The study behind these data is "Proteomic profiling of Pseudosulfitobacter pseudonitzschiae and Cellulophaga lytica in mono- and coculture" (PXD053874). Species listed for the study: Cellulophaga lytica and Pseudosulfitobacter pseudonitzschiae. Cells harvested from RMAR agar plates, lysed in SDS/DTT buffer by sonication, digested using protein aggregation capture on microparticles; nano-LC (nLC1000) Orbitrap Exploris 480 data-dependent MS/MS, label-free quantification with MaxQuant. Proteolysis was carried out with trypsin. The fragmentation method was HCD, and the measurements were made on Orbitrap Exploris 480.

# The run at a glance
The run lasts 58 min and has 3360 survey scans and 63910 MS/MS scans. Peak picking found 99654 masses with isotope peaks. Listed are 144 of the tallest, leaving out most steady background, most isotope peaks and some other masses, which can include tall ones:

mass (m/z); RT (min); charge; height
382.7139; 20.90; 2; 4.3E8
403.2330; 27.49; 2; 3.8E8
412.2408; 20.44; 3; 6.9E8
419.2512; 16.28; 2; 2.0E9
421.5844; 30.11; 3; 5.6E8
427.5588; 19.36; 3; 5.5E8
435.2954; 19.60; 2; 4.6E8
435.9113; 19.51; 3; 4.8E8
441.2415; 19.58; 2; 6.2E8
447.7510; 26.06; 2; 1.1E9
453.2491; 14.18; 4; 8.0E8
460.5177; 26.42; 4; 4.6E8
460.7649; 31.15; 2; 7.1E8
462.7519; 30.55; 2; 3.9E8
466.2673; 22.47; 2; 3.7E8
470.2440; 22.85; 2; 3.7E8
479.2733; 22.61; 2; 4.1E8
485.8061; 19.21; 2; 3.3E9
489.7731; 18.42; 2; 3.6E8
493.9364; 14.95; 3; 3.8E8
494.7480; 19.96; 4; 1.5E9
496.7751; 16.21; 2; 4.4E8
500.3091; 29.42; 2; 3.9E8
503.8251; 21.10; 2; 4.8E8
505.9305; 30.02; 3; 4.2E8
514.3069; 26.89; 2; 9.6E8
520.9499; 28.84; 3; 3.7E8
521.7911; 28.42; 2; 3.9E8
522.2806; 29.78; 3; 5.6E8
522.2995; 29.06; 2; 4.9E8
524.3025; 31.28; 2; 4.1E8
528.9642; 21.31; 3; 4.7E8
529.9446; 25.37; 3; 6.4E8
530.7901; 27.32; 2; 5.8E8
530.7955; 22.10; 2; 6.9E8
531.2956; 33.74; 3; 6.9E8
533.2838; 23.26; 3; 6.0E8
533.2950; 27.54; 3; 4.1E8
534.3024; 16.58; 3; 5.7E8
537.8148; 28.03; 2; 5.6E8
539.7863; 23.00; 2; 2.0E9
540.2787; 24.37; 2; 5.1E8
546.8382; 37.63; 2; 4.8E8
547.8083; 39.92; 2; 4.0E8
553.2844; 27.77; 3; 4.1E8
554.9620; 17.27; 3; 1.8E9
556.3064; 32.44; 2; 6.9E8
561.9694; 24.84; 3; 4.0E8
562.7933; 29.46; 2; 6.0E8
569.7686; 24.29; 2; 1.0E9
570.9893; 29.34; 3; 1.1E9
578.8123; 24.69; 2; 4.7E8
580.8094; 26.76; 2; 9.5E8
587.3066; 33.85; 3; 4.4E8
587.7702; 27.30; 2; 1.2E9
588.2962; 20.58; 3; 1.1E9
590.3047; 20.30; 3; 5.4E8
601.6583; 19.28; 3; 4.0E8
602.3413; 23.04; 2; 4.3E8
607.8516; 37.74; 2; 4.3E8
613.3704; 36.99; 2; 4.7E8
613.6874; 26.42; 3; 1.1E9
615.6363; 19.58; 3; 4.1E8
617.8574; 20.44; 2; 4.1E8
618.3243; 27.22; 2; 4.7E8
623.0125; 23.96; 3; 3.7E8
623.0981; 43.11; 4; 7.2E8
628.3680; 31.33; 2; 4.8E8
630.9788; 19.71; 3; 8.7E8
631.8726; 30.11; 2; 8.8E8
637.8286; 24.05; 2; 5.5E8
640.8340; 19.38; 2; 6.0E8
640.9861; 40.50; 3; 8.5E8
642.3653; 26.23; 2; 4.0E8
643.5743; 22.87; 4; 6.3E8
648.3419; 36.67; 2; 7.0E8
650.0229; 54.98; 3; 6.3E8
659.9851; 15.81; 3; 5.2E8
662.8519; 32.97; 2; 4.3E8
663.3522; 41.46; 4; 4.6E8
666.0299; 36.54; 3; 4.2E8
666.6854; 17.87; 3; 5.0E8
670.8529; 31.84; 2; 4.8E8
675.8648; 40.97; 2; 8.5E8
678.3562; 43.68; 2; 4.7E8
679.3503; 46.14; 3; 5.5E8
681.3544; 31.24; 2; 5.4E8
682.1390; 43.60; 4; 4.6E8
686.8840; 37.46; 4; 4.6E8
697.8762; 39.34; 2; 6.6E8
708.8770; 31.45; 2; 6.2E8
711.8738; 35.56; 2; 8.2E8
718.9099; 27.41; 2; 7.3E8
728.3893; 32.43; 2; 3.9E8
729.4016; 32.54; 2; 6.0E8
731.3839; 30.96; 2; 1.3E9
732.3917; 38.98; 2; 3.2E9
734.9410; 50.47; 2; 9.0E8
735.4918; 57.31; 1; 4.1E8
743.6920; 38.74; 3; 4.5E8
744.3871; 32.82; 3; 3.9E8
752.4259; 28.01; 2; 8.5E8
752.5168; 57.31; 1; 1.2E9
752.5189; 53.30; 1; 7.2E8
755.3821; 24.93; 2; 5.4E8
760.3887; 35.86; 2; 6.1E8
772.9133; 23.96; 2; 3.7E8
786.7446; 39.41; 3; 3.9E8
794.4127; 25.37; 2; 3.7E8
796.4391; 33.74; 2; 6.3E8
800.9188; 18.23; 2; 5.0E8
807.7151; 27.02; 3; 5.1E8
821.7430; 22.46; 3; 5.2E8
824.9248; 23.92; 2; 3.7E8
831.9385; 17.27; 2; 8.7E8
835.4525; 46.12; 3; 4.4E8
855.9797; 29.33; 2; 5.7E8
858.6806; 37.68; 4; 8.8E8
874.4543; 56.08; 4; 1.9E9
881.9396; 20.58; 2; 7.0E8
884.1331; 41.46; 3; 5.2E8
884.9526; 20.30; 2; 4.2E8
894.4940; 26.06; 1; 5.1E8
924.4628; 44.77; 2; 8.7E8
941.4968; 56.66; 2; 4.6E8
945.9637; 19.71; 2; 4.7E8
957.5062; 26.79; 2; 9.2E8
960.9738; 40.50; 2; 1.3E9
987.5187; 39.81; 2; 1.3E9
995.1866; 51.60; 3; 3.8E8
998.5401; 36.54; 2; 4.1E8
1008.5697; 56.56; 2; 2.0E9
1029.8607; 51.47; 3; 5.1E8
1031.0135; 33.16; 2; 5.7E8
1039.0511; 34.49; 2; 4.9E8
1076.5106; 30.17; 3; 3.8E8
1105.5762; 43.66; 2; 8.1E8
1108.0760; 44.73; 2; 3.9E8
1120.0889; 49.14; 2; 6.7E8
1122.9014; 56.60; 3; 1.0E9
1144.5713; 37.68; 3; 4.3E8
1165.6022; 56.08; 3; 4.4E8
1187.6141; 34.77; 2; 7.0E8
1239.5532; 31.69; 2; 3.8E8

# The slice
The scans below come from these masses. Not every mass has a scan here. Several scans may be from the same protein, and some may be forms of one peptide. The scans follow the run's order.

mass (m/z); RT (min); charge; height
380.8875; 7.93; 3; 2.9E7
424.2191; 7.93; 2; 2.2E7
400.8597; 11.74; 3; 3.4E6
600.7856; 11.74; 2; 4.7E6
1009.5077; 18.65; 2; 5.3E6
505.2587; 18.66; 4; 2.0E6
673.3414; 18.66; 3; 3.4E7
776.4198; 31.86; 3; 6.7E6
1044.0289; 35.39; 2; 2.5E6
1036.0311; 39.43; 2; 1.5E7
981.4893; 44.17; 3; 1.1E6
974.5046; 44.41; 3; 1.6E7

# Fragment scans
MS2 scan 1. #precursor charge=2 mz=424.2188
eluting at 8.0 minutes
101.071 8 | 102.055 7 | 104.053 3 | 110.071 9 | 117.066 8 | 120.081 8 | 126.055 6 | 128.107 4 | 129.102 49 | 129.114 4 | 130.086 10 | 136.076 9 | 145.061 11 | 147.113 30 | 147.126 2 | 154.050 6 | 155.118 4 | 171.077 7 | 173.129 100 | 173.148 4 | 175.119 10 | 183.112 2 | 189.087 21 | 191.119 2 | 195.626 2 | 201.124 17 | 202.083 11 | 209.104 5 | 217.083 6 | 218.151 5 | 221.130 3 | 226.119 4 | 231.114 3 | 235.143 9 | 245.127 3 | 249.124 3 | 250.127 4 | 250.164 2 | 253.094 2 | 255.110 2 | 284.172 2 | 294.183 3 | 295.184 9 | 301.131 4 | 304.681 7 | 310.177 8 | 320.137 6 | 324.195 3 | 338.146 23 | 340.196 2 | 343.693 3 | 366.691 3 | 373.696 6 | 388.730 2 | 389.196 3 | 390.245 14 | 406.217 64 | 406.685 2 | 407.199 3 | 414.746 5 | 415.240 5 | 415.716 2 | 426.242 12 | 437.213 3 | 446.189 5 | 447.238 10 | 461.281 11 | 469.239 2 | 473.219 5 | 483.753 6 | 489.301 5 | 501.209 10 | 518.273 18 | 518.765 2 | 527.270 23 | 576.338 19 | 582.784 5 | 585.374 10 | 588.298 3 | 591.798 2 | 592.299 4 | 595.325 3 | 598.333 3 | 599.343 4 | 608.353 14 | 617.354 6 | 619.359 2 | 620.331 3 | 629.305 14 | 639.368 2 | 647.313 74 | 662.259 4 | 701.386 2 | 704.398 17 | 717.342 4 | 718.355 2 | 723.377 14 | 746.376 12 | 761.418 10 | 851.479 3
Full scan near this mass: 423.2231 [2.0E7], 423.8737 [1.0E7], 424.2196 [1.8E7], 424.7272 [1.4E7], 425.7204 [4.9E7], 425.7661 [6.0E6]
Match: TVEAHYK (99%)
From: Xylose isomerase domain-containing protein TIM barrel (Celly_1666, F0RAT4)
Peak assignments: 102.055 = Imm-E; 110.071 = Imm-H; 129.102 = y1-H2O; 130.086 = y1-NH3; 136.076 = Imm-Y; 147.113 = y1; 173.129 = a2; 183.112 = b2-H2O; 201.124 = b2; 310.177 = y2; 320.137 = int. EAH-H2O; 338.146 = int. EAH; 373.696 = y6^2+; 437.213 = int. VEAH; 447.238 = y3; 501.209 = int. EAHY; 518.273 = y4; 629.305 = y5-H2O; 647.313 = y5; 746.376 = y6

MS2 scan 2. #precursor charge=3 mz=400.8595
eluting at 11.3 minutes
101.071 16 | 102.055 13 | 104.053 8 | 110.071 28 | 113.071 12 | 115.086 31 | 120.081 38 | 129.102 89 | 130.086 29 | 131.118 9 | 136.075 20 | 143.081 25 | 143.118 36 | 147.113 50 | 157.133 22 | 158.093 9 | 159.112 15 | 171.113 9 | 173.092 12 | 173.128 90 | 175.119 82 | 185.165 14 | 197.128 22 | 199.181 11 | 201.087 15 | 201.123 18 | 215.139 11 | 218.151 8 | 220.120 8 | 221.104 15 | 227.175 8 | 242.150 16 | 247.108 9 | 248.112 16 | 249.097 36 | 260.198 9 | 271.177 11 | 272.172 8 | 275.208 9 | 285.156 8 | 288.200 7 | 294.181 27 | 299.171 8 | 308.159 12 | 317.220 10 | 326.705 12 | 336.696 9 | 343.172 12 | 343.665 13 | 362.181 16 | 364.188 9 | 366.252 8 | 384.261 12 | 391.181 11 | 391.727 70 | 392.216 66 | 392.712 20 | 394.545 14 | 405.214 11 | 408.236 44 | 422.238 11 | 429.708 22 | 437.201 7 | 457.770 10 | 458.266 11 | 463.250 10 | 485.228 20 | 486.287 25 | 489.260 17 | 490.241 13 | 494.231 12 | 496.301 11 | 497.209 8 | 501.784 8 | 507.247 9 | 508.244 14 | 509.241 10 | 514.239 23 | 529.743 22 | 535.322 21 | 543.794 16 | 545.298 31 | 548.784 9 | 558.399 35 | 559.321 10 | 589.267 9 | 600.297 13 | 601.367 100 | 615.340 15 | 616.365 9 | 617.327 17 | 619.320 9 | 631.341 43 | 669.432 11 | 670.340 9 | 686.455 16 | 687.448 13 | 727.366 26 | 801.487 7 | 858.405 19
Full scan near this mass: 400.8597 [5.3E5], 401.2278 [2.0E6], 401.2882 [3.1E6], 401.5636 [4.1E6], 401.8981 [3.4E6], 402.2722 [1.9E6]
Match: AAAEMGC[+71.0371]HAIR (90%)
From: Xylose isomerase domain-containing protein TIM barrel (Celly_1666, F0RAT4)
Peak assignments: 102.055 = Imm-E; 104.053 = Imm-M; 110.071 = Imm-H; 115.086 = a2; 143.081 = b2; 158.093 = y1-NH3; 175.119 = y1; 271.177 = y2-NH3; 288.200 = y2; 364.188 = y6^2+; 429.708 = y7^2+; 485.228 = y8-H2O^2+; 494.231 = y8^2+; 496.301 = y4; 529.743 = y9^2+; 670.340 = y5; 727.366 = y6; 858.405 = y7

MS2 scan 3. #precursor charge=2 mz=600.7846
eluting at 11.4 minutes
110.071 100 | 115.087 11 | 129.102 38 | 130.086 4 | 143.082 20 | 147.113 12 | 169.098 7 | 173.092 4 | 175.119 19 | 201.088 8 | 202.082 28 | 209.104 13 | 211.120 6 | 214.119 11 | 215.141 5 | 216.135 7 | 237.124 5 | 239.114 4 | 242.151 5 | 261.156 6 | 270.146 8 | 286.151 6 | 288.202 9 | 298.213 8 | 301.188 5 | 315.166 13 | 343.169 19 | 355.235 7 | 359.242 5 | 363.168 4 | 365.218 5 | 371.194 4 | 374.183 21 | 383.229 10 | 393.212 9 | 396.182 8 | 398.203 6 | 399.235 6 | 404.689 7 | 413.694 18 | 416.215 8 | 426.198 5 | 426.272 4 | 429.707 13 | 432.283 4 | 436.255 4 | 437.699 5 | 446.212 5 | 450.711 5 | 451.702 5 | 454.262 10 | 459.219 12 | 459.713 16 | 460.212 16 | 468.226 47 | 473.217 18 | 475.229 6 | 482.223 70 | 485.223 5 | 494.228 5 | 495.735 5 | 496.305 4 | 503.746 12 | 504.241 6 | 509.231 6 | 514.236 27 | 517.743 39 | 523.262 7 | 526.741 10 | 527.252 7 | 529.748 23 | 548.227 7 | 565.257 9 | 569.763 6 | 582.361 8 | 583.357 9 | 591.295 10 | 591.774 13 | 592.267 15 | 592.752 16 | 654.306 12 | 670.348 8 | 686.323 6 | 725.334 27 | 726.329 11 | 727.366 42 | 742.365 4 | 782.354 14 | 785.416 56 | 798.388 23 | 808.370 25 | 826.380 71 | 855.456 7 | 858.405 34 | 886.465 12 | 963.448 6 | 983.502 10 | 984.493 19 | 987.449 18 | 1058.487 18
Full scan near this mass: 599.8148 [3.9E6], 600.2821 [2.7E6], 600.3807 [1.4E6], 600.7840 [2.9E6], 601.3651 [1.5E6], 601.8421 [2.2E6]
The same neutral mass as scan 2, at another charge and at about the same time. Shared peaks include that scan's y2, y4, y5, y6, y7, y7^2+, y8^2+ and y9^2+.
Match: AAAEMGC[+71.0371]HAIR (90%)
From: Xylose isomerase domain-containing protein TIM barrel (Celly_1666, F0RAT4)
Peak assignments: 110.071 = Imm-H; 115.087 = a2; 143.082 = b2; 175.119 = y1; 214.119 = b3; 288.202 = y2; 359.242 = y3; 429.707 = y7^2+; 485.223 = y8-H2O^2+; 494.228 = y8^2+; 496.305 = y4; 529.748 = y9^2+; 591.774 = precursor-H2O^2+; 592.267 = precursor-NH3^2+; 670.348 = y5; 727.366 = y6; 858.405 = y7; 987.449 = y8; 1058.487 = y9

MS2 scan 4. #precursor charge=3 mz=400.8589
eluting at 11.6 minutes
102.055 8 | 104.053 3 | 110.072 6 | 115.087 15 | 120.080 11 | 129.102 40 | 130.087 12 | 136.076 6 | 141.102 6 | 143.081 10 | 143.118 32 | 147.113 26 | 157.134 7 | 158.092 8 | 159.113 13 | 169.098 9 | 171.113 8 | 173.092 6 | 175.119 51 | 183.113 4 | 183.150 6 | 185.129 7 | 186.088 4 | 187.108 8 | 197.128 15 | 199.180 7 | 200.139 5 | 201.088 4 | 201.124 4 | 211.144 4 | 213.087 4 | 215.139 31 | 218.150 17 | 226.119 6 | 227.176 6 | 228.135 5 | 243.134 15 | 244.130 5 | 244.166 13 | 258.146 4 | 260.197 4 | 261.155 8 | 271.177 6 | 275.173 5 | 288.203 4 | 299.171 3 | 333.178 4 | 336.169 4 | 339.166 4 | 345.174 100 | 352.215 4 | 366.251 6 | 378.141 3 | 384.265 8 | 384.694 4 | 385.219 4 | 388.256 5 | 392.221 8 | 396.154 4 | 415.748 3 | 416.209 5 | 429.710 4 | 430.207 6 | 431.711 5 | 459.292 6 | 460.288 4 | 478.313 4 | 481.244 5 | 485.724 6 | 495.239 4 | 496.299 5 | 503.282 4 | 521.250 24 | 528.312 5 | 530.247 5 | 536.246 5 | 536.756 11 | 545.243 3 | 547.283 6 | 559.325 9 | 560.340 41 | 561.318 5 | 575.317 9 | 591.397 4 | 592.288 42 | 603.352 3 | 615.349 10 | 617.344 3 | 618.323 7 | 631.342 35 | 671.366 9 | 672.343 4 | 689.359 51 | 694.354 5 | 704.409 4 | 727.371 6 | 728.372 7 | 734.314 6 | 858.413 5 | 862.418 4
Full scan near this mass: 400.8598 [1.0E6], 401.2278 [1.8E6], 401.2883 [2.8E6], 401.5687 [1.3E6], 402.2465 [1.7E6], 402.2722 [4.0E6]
Same neutral mass as scan 3, in a different charge state and at about the same time. Recurring here: scan 3's b2, y1, y2, y4, y6, y7 and y7^2+.
Match: AAAEMGC[+71.0371]HAIR (90%)
From: Xylose isomerase domain-containing protein TIM barrel (Celly_1666, F0RAT4)
Peak assignments: 102.055 = Imm-E; 104.053 = Imm-M; 110.072 = Imm-H; 115.087 = a2; 143.081 = b2; 158.092 = y1-NH3; 175.119 = y1; 271.177 = y2-NH3; 288.203 = y2; 429.710 = y7^2+; 485.724 = y8-NH3^2+; 496.299 = y4; 727.371 = y6; 858.413 = y7

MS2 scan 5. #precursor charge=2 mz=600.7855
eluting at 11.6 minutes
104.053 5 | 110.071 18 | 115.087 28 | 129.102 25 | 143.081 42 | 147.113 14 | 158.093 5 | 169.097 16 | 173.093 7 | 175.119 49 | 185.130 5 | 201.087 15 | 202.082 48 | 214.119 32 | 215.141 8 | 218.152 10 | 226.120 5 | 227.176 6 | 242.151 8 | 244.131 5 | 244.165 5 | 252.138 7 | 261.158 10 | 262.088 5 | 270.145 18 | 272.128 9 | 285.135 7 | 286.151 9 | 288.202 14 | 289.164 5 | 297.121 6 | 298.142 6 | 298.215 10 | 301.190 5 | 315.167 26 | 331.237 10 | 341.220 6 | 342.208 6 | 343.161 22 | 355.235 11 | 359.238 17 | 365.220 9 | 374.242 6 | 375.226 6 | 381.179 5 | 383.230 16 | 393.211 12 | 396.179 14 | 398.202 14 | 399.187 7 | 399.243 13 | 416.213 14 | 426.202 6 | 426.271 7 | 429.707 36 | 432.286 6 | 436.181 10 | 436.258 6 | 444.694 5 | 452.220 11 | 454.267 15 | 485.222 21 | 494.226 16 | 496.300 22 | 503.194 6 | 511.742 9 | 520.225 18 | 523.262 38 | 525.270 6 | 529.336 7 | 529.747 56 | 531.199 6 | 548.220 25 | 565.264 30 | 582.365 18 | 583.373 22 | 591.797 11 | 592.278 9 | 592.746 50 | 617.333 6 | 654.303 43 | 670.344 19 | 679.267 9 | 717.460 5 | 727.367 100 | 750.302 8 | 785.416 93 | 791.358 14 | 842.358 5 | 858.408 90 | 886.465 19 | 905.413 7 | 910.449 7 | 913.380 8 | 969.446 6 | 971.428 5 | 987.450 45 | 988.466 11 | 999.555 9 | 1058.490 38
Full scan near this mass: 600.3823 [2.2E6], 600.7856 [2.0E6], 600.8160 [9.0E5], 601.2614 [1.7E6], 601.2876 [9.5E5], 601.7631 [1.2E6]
The same neutral mass as scan 2, in a different charge state and at about the same time. Shared peaks include scan 2's y2, y4, y5, y6, y7, y7^2+, y8^2+ and y9^2+.
Match: AAAEMGC[+71.0371]HAIR (90%)
From: Xylose isomerase domain-containing protein TIM barrel (Celly_1666, F0RAT4)
Peak assignments: 104.053 = Imm-M; 110.071 = Imm-H; 115.087 = a2; 143.081 = b2; 158.093 = y1-NH3; 173.093 = int. AE-CO; 175.119 = y1; 185.130 = int. AI; 201.087 = int. AE; 214.119 = b3; 288.202 = y2; 315.167 = a4; 343.161 = b4; 359.238 = y3; 429.707 = y7^2+; 485.222 = y8-H2O^2+; 494.226 = y8^2+; 496.300 = y4; 529.747 = y9^2+; 565.264 = y10^2+; 670.344 = y5; 727.367 = y6; 858.408 = y7; 969.446 = y8-H2O; 987.450 = y8; 1058.490 = y9

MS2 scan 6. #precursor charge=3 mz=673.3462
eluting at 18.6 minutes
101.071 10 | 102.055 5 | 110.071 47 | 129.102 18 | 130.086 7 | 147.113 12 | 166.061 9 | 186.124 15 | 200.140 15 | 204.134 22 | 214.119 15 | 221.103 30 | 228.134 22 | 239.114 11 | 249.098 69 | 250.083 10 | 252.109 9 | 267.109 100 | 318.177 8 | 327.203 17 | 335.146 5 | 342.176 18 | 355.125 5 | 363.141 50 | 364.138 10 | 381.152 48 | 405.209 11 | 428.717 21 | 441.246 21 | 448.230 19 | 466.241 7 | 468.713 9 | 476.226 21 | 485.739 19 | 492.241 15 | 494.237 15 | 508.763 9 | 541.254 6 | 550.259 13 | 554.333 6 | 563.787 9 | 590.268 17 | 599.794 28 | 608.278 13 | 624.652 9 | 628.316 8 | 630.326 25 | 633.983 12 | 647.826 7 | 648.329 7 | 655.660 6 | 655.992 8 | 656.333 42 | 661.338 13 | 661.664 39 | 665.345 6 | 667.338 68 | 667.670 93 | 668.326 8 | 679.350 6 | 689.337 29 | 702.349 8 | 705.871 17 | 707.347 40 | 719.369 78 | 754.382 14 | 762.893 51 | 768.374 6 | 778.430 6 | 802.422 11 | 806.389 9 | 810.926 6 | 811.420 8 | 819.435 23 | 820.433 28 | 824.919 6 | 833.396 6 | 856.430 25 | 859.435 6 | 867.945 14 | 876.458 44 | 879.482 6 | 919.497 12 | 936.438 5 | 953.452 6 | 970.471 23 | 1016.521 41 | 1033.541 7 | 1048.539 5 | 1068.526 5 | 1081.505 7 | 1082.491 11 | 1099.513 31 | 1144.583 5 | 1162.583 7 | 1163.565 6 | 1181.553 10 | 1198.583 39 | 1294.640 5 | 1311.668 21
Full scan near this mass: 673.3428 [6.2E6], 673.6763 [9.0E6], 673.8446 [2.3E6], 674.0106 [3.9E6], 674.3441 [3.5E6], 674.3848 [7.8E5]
Match: EHNINVIVENHGGLSSNGK (90%)
From: Xylose isomerase domain-containing protein TIM barrel (Celly_1666, F0RAT4)
Peak assignments: 102.055 = a1; 110.071 = Imm-H; 129.102 = y1-H2O; 130.086 = y1-NH3; 147.113 = y1; 186.124 = y2-H2O; 200.140 = int. NI-CO; 204.134 = y2; 214.119 = int. NV; 228.134 = int. NI; 239.114 = a2; 249.098 = b2-H2O; 252.109 = int. HN; 267.109 = b2; 318.177 = y3; 327.203 = int. INV; 342.176 = int. NIN; 363.141 = b3-H2O; 381.152 = b3; 405.209 = y4; 428.717 = y9^2+; 441.246 = int. NINV; 466.241 = a4; 476.226 = b4-H2O; 485.739 = y10^2+; 492.241 = y5; 494.237 = b4; 541.254 = y11-H2O^2+; 550.259 = y11^2+; 590.268 = b5-H2O; 599.794 = y12^2+; 608.278 = b5; 630.326 = y18^3+; 647.826 = y13-NH3^2+; 648.329 = y13-NH3^2+ 13C; 656.333 = y13^2+; 667.338 = precursor-H2O^3+; 667.670 = precursor-NH3^3+; 679.350 = a6; 689.337 = b6-H2O; 705.871 = y14^2+; 707.347 = b6; 719.369 = y8; 754.382 = y15-NH3^2+; 762.893 = y15^2+; 802.422 = b7-H2O; 810.926 = y16-NH3^2+; 819.435 = y16^2+; 820.433 = b7; 856.430 = y9; 867.945 = y17-NH3^2+; 876.458 = y17^2+; 919.497 = b8; 953.452 = y10-NH3; 970.471 = y10; 1048.539 = b9; 1081.505 = y11-H2O; 1082.491 = y11-NH3; 1099.513 = y11; 1144.583 = b10-H2O; 1162.583 = b10; 1181.553 = y12-NH3; 1198.583 = y12; 1294.640 = y13-NH3; 1311.668 = y13

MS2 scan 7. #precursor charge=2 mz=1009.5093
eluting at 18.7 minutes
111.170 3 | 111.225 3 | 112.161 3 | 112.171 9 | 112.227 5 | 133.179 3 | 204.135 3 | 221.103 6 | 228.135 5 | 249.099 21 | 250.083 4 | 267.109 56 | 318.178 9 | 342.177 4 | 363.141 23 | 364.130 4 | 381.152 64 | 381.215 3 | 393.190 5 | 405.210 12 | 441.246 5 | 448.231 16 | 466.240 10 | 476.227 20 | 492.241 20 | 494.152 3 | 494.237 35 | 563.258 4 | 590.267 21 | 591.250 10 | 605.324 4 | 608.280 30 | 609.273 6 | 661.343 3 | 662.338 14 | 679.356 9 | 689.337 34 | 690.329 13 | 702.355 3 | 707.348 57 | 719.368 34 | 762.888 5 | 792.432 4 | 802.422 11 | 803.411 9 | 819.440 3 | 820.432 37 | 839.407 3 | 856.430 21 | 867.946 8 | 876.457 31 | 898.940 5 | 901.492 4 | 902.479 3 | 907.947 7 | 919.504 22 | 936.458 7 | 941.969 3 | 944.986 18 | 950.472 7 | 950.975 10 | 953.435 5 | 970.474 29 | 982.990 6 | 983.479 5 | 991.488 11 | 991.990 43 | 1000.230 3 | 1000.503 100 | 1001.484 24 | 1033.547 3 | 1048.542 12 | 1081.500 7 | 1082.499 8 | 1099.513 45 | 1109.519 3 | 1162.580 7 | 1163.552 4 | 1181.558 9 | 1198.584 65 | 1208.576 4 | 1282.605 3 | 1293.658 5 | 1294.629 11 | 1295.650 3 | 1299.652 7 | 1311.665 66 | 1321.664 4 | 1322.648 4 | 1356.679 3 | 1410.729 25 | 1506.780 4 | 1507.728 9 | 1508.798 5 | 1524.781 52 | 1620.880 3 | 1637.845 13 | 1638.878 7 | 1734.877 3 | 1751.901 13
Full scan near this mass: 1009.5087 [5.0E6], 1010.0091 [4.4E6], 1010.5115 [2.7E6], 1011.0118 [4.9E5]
Same neutral mass as scan 6, in a different charge state and at about the same time. Shared peaks include that scan's y9, y10, y11, y12, y13, y15^2+, y16^2+ and y17^2+.
Match: EHNINVIVENHGGLSSNGK (99%)
From: Xylose isomerase domain-containing protein TIM barrel (Celly_1666, F0RAT4)
Peak assignments: 204.135 = y2; 228.135 = int. NI; 249.099 = b2-H2O; 267.109 = b2; 318.178 = y3; 342.177 = int. NIN; 363.141 = b3-H2O; 364.130 = b3-NH3; 381.152 = b3; 405.210 = y4; 441.246 = int. NINV; 466.240 = a4; 476.227 = b4-H2O; 492.241 = y5; 494.237 = b4; 590.267 = b5-H2O; 591.250 = b5-NH3; 605.324 = y6; 608.280 = b5; 679.356 = a6; 689.337 = b6-H2O; 690.329 = b6-NH3; 707.348 = b6; 719.368 = y8; 762.888 = y15^2+; 792.432 = a7; 802.422 = b7-H2O; 803.411 = b7-NH3; 819.440 = y16^2+; 820.432 = b7; 839.407 = y9-NH3; 856.430 = y9; 867.946 = y17-NH3^2+; 876.457 = y17^2+; 898.940 = b17-H2O^2+; 901.492 = b8-H2O; 902.479 = b8-NH3; 907.947 = b17^2+; 919.504 = b8; 936.458 = b18^2+; 944.986 = y18^2+; 953.435 = y10-NH3; 970.474 = y10; 1000.503 = precursor-H2O^2+; 1048.542 = b9; 1081.500 = y11-H2O; 1082.499 = y11-NH3; 1099.513 = y11; 1162.580 = b10; 1181.558 = y12-NH3; 1198.584 = y12; 1293.658 = y13-H2O; 1294.629 = y13-NH3; 1299.652 = b11; 1311.665 = y13; 1356.679 = b12; 1410.729 = y14; 1506.780 = y15-H2O; 1524.781 = y15; 1637.845 = y16; 1734.877 = y17-NH3; 1751.901 = y17

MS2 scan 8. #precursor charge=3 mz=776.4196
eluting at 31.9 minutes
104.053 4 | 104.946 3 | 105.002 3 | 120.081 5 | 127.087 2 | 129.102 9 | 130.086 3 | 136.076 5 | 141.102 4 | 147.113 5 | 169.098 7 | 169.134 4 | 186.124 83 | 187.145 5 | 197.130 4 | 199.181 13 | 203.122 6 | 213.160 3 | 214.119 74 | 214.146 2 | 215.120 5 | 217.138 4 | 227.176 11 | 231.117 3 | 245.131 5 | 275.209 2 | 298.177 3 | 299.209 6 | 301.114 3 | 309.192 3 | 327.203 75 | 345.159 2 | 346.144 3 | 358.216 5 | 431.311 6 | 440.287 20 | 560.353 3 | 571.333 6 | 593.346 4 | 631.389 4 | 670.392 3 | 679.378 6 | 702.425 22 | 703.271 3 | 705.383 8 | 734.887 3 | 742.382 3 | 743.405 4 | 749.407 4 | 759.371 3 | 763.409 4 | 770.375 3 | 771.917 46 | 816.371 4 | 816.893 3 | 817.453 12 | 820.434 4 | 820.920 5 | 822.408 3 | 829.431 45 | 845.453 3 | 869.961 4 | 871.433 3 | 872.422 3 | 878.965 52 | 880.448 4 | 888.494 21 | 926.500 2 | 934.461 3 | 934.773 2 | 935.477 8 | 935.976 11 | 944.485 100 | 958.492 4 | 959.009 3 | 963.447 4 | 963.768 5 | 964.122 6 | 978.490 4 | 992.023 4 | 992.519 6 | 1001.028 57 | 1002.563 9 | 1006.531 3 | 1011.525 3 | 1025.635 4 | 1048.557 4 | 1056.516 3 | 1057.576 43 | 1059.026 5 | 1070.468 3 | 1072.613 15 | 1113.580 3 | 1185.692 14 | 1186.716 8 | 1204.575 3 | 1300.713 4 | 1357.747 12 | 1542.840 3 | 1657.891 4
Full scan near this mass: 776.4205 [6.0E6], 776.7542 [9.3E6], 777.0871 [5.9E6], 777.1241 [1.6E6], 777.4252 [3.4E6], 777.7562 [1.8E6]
Match: NVLIMVDGQGDLALADAAERKK (99%)
From: Xylose isomerase domain-containing protein TIM barrel (Celly_1666, F0RAT4)
Peak assignments: 104.053 = Imm-M; 129.102 = y1-H2O; 130.086 = y1-NH3; 147.113 = y1; 186.124 = a2; 199.181 = int. LI-CO; 203.122 = int. MV-CO; 213.160 = int. VL; 214.119 = b2; 215.120 = b2 13C; 217.138 = int. IM-CO; 227.176 = int. LI; 231.117 = int. MV; 245.131 = int. IM; 275.209 = y2; 299.209 = a3; 301.114 = int. DGQ; 309.192 = b3-H2O; 327.203 = b3; 346.144 = int. MVD; 358.216 = int. LIM; 431.311 = y3; 440.287 = b4; 560.353 = y4; 571.333 = b5; 593.346 = y11^2+; 631.389 = y5; 670.392 = b6; 679.378 = y13^2+; 702.425 = y6; 705.383 = y20^3+; 734.887 = y14-NH3^2+; 743.405 = y14^2+; 763.409 = y15-NH3^2+; 771.917 = y15^2+; 817.453 = y7; 820.920 = y16-NH3^2+; 829.431 = y16^2+; 869.961 = y17-H2O^2+; 878.965 = y17^2+; 888.494 = y8; 935.477 = y18-H2O^2+; 935.976 = y18-NH3^2+; 944.485 = y18^2+; 992.023 = y19-H2O^2+; 992.519 = y19-NH3^2+; 1001.028 = y19^2+; 1048.557 = y20-H2O^2+; 1057.576 = y20^2+; 1072.613 = y10; 1185.692 = y11; 1300.713 = y12; 1357.747 = y13; 1542.840 = y15

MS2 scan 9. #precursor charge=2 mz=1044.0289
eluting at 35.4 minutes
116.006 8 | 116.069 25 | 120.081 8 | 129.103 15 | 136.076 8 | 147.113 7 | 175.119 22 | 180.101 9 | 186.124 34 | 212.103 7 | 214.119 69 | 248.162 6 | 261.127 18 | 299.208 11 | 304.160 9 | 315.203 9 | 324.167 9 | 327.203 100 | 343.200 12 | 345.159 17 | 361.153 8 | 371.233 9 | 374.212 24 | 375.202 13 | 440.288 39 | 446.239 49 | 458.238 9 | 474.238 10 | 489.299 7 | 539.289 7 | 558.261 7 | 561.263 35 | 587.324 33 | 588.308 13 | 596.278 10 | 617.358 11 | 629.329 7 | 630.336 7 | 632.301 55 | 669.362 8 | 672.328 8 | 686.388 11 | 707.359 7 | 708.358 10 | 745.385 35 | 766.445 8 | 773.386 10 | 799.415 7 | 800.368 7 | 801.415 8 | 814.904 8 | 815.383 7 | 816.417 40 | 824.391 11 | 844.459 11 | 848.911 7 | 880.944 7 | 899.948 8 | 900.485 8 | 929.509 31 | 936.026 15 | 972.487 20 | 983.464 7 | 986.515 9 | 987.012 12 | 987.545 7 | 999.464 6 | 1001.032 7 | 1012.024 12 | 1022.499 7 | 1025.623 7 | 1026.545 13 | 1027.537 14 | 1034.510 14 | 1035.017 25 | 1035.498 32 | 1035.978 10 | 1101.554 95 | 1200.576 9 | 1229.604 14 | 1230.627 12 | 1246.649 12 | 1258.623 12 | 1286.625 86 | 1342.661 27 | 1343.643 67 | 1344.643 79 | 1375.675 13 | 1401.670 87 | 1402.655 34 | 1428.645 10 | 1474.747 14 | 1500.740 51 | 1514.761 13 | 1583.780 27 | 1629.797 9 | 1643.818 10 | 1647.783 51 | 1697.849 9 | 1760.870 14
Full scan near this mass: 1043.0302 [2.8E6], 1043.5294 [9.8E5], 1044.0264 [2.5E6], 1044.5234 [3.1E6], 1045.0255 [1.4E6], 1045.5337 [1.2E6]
Against scan 8, this peptide measures about 240.19 Da lighter. Recurring here: that scan's b2, b3 and b4. Shifted by that mass, divided by the ion's charge: scan 8's y18^2+ to 824.391 (y16^2+ here), y19^2+ to 880.944 (y17^2+ here).
Match: NVLIM[+15.9949]VDGQGDLALADAAER (99%)
From: Xylose isomerase domain-containing protein TIM barrel (Celly_1666, F0RAT4)
Peak assignments: 175.119 = y1; 186.124 = a2; 214.119 = b2; 261.127 = int. IM[+15.9949]; 299.208 = a3; 304.160 = y2; 327.203 = b3; 374.212 = int. LIM[+15.9949]; 375.202 = y3; 440.288 = b4; 446.239 = y4; 561.263 = y5; 587.324 = b5; 632.301 = y6; 669.362 = b6-NH3; 686.388 = b6; 745.385 = y7; 801.415 = b7; 815.383 = y16-H2O^2+; 816.417 = y8; 824.391 = y16^2+; 880.944 = y17^2+; 929.509 = y9; 986.515 = b9; 987.012 = y19^2+; 1012.024 = precursor-CH4SO^2+; 1035.017 = precursor-H2O^2+; 1035.498 = precursor-NH3^2+; 1101.554 = y11; 1229.604 = y12; 1286.625 = y13; 1342.661 = b13; 1401.670 = y14; 1500.740 = y15; 1583.780 = y16-CH4SO; 1647.783 = y16; 1760.870 = y17

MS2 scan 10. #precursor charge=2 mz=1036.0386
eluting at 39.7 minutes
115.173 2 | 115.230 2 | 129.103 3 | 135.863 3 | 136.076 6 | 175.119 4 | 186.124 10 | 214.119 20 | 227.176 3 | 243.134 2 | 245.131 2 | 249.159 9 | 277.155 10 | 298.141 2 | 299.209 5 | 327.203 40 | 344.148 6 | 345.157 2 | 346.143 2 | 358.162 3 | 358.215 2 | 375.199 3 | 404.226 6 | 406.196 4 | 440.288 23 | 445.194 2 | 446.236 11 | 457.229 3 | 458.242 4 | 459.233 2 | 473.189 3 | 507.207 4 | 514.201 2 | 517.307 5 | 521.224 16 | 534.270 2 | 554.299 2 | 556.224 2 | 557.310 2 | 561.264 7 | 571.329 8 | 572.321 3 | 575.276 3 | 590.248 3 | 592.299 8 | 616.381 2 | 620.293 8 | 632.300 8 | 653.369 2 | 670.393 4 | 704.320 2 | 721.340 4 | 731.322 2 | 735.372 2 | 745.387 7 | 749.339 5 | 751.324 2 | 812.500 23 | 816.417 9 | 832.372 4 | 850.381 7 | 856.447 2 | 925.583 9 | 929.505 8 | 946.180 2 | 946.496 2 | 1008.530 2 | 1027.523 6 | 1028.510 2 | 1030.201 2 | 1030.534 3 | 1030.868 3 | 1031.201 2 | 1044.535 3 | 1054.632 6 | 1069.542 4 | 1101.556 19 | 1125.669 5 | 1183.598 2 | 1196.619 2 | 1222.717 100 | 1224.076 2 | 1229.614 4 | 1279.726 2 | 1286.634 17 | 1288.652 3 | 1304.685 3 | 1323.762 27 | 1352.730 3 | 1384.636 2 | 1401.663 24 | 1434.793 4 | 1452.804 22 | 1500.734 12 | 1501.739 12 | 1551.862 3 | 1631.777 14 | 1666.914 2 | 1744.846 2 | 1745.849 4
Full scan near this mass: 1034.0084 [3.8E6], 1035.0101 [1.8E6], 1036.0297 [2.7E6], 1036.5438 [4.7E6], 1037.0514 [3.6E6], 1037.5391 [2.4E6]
Relative to scan 9, the neutral mass is about 15.98 Da lighter. Shared peaks include scan 9's y7, y8, y9, y11, y12, y13, y14 and y15. Shifted by that mass: scan 9's b5 to 571.329, b6 to 670.393, y16 to 1631.777.
Match: NVLIMVDGQGDLALADAAER (90%)
From: Xylose isomerase domain-containing protein TIM barrel (Celly_1666, F0RAT4)
Peak assignments: 175.119 = y1; 186.124 = a2; 214.119 = b2; 299.209 = a3; 327.203 = b3; 346.143 = int. MVD; 358.215 = int. LIM; 375.199 = y3; 440.288 = b4; 446.236 = y4; 554.299 = b5-NH3; 561.264 = y5; 571.329 = b5; 632.300 = y6; 653.369 = b6-NH3; 670.393 = b6; 745.387 = y7; 816.417 = y8; 929.505 = y9; 1027.523 = b10; 1044.535 = y10; 1101.556 = y11; 1229.614 = y12; 1286.634 = y13; 1384.636 = y14-NH3; 1401.663 = y14; 1500.734 = y15; 1501.739 = y15 13C; 1631.777 = y16; 1744.846 = y17; 1745.849 = y17 13C
Probably mixed in: YLEDVETPAELPVVISAAR (2+), giving 277.155 = b2; 404.226 = y4; 406.196 = b3; 517.307 = y5; 521.224 = b4; 616.381 = y6; 620.293 = b5; 749.339 = b6; 812.500 = y8; 850.381 = b7; 925.583 = y9; 1054.632 = y10; 1125.669 = y11; 1222.717 = y12; 1323.762 = y13; 1452.804 = y14

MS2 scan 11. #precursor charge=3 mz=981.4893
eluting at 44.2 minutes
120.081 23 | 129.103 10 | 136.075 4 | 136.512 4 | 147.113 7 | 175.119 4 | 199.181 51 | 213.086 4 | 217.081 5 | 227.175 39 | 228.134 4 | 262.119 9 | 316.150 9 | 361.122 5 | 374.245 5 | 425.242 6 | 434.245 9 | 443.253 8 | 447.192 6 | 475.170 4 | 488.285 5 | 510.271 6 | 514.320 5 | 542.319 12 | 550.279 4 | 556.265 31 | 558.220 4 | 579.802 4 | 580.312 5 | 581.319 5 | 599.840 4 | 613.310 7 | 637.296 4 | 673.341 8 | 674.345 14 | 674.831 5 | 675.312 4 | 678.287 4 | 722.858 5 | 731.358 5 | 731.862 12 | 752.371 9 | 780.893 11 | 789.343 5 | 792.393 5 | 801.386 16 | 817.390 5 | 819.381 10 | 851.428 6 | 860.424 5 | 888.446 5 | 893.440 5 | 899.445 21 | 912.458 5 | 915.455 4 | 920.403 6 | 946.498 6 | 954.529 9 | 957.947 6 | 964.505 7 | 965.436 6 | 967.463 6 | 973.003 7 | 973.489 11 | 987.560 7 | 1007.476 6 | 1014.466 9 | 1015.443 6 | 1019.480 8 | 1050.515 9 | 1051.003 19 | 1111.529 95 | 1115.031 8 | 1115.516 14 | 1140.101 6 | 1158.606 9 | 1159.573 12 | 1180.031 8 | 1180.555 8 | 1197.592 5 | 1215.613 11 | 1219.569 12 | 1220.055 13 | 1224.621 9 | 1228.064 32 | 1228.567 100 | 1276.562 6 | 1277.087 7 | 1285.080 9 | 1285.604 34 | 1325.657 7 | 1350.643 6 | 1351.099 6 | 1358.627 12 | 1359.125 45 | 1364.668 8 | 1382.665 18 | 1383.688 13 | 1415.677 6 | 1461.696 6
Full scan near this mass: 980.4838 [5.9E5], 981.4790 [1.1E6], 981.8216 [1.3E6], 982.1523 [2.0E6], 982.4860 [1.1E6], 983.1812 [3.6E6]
Match: LLSEVMSKVNMDNVGTLPDFGNFC[+71.0371]IK (90%)
From: Xylose isomerase domain-containing protein TIM barrel (Celly_1666, F0RAT4)
Peak assignments: 120.081 = Imm-F; 129.103 = y1-H2O; 147.113 = y1; 199.181 = a2; 227.175 = b2; 316.150 = int. SEV; 425.242 = b4-H2O; 434.245 = y3; 443.253 = b4; 447.192 = int. SEVM; 542.319 = b5; 556.265 = y9^2+; 581.319 = y4; 674.345 = b12^2+; 678.287 = int. PDFGNF; 722.858 = b13-NH3^2+; 731.358 = b13^2+; 752.371 = y6; 780.893 = b14^2+; 851.428 = b16-NH3^2+; 899.445 = y7; 987.560 = b9; 1014.466 = y8; 1019.480 = y18-NH3^2+; 1111.529 = y9; 1215.613 = b11-NH3; 1224.621 = y10; 1325.657 = y11; 1358.627 = y24^2+; 1364.668 = y12-H2O; 1382.665 = y12; 1461.696 = b13

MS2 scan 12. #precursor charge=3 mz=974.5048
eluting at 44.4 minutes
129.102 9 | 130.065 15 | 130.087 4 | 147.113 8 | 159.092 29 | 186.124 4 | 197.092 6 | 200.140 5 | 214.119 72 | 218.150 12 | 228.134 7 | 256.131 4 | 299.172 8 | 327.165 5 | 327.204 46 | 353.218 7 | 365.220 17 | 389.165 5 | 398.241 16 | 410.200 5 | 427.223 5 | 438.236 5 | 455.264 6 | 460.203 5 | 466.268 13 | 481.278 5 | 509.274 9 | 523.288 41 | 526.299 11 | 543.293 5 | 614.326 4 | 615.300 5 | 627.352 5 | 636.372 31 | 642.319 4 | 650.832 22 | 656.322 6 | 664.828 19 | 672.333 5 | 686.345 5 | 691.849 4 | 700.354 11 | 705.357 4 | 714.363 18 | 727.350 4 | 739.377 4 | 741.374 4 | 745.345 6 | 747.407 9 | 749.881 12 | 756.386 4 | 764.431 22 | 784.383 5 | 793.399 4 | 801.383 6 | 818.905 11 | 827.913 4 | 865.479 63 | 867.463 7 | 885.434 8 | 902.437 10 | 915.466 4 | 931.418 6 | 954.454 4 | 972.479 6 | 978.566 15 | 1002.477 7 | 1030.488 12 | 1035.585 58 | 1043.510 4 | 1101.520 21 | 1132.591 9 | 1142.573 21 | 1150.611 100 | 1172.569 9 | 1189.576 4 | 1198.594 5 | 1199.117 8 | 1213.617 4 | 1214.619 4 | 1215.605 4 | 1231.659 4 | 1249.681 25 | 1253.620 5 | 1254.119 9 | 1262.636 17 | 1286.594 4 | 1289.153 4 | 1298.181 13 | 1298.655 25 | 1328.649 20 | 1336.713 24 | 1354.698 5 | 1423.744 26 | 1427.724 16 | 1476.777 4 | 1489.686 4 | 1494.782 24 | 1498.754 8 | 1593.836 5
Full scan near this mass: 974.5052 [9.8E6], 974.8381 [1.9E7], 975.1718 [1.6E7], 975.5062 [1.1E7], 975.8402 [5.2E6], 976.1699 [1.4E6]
Match: VNLAGATEEKEWVASSVDGLTQLGTFAK (99%)
From: Xylose isomerase domain-containing protein TIM barrel (Celly_1666, F0RAT4)
Peak assignments: 129.102 = y1-H2O; 130.087 = y1-NH3; 147.113 = y1; 159.092 = Imm-W; 186.124 = a2; 197.092 = b2-NH3; 200.140 = y2-H2O; 214.119 = b2; 218.150 = y2; 228.134 = int. NL; 299.172 = int. NLA; 327.204 = b3; 365.220 = y3; 389.165 = int. SSVD; 398.241 = b4; 438.236 = b5-NH3; 455.264 = b5; 466.268 = y4; 509.274 = b6-NH3; 523.288 = y5; 526.299 = b6; 543.293 = int. KEWV; 627.352 = b7; 636.372 = y6; 656.322 = b12-NH3^2+; 664.828 = b12^2+; 705.357 = b13-H2O^2+; 714.363 = b13^2+; 739.377 = y15-NH3^2+; 741.374 = b14-NH3^2+; 747.407 = y7-NH3; 749.881 = b14^2+; 756.386 = b8; 764.431 = y7; 793.399 = b15^2+; 827.913 = b16-H2O^2+; 865.479 = y8; 885.434 = b9; 972.479 = b19^2+; 978.566 = y9; 1035.585 = y10; 1142.573 = b11; 1150.611 = y11; 1198.594 = y22^2+; 1231.659 = y12-H2O; 1249.681 = y12; 1253.620 = y24-H2O^2+; 1254.119 = y24-NH3^2+; 1262.636 = y24^2+; 1289.153 = y25-H2O^2+; 1328.649 = b12; 1336.713 = y13; 1354.698 = y26^2+; 1423.744 = y14; 1427.724 = b13; 1476.777 = y15-H2O; 1494.782 = y15; 1498.754 = b14

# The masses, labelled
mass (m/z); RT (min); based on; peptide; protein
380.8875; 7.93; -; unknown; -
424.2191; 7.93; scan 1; TVEAHYK; Xylose isomerase domain-containing protein TIM barrel (F0RAT4)
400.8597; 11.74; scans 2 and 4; AAAEMGC[+71.0371]HAIR; Xylose isomerase domain-containing protein TIM barrel (F0RAT4)
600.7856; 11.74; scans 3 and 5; AAAEMGC[+71.0371]HAIR; Xylose isomerase domain-containing protein TIM barrel (F0RAT4)
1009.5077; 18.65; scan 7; EHNINVIVENHGGLSSNGK; Xylose isomerase domain-containing protein TIM barrel (F0RAT4)
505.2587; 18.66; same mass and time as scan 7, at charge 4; EHNINVIVENHGGLSSNGK; Xylose isomerase domain-containing protein TIM barrel (F0RAT4)
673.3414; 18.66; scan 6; EHNINVIVENHGGLSSNGK; Xylose isomerase domain-containing protein TIM barrel (F0RAT4)
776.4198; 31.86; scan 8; NVLIMVDGQGDLALADAAERKK; Xylose isomerase domain-containing protein TIM barrel (F0RAT4)
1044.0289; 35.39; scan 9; NVLIM[+15.9949]VDGQGDLALADAAER; Xylose isomerase domain-containing protein TIM barrel (F0RAT4)
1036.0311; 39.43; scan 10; NVLIMVDGQGDLALADAAER; Xylose isomerase domain-containing protein TIM barrel (F0RAT4)
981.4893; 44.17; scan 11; LLSEVMSKVNMDNVGTLPDFGNFC[+71.0371]IK; Xylose isomerase domain-containing protein TIM barrel (F0RAT4)
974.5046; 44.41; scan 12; VNLAGATEEKEWVASSVDGLTQLGTFAK; Xylose isomerase domain-containing protein TIM barrel (F0RAT4)

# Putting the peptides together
- Scans 1, 2, 3, 4, 5, 6, 7, 8, 9, 10, 11 and 12: 7 peptides of Xylose isomerase domain-containing protein TIM barrel (Celly_1666, F0RAT4). These scans cover residues 123-151 and 155-238 of its 329 residues.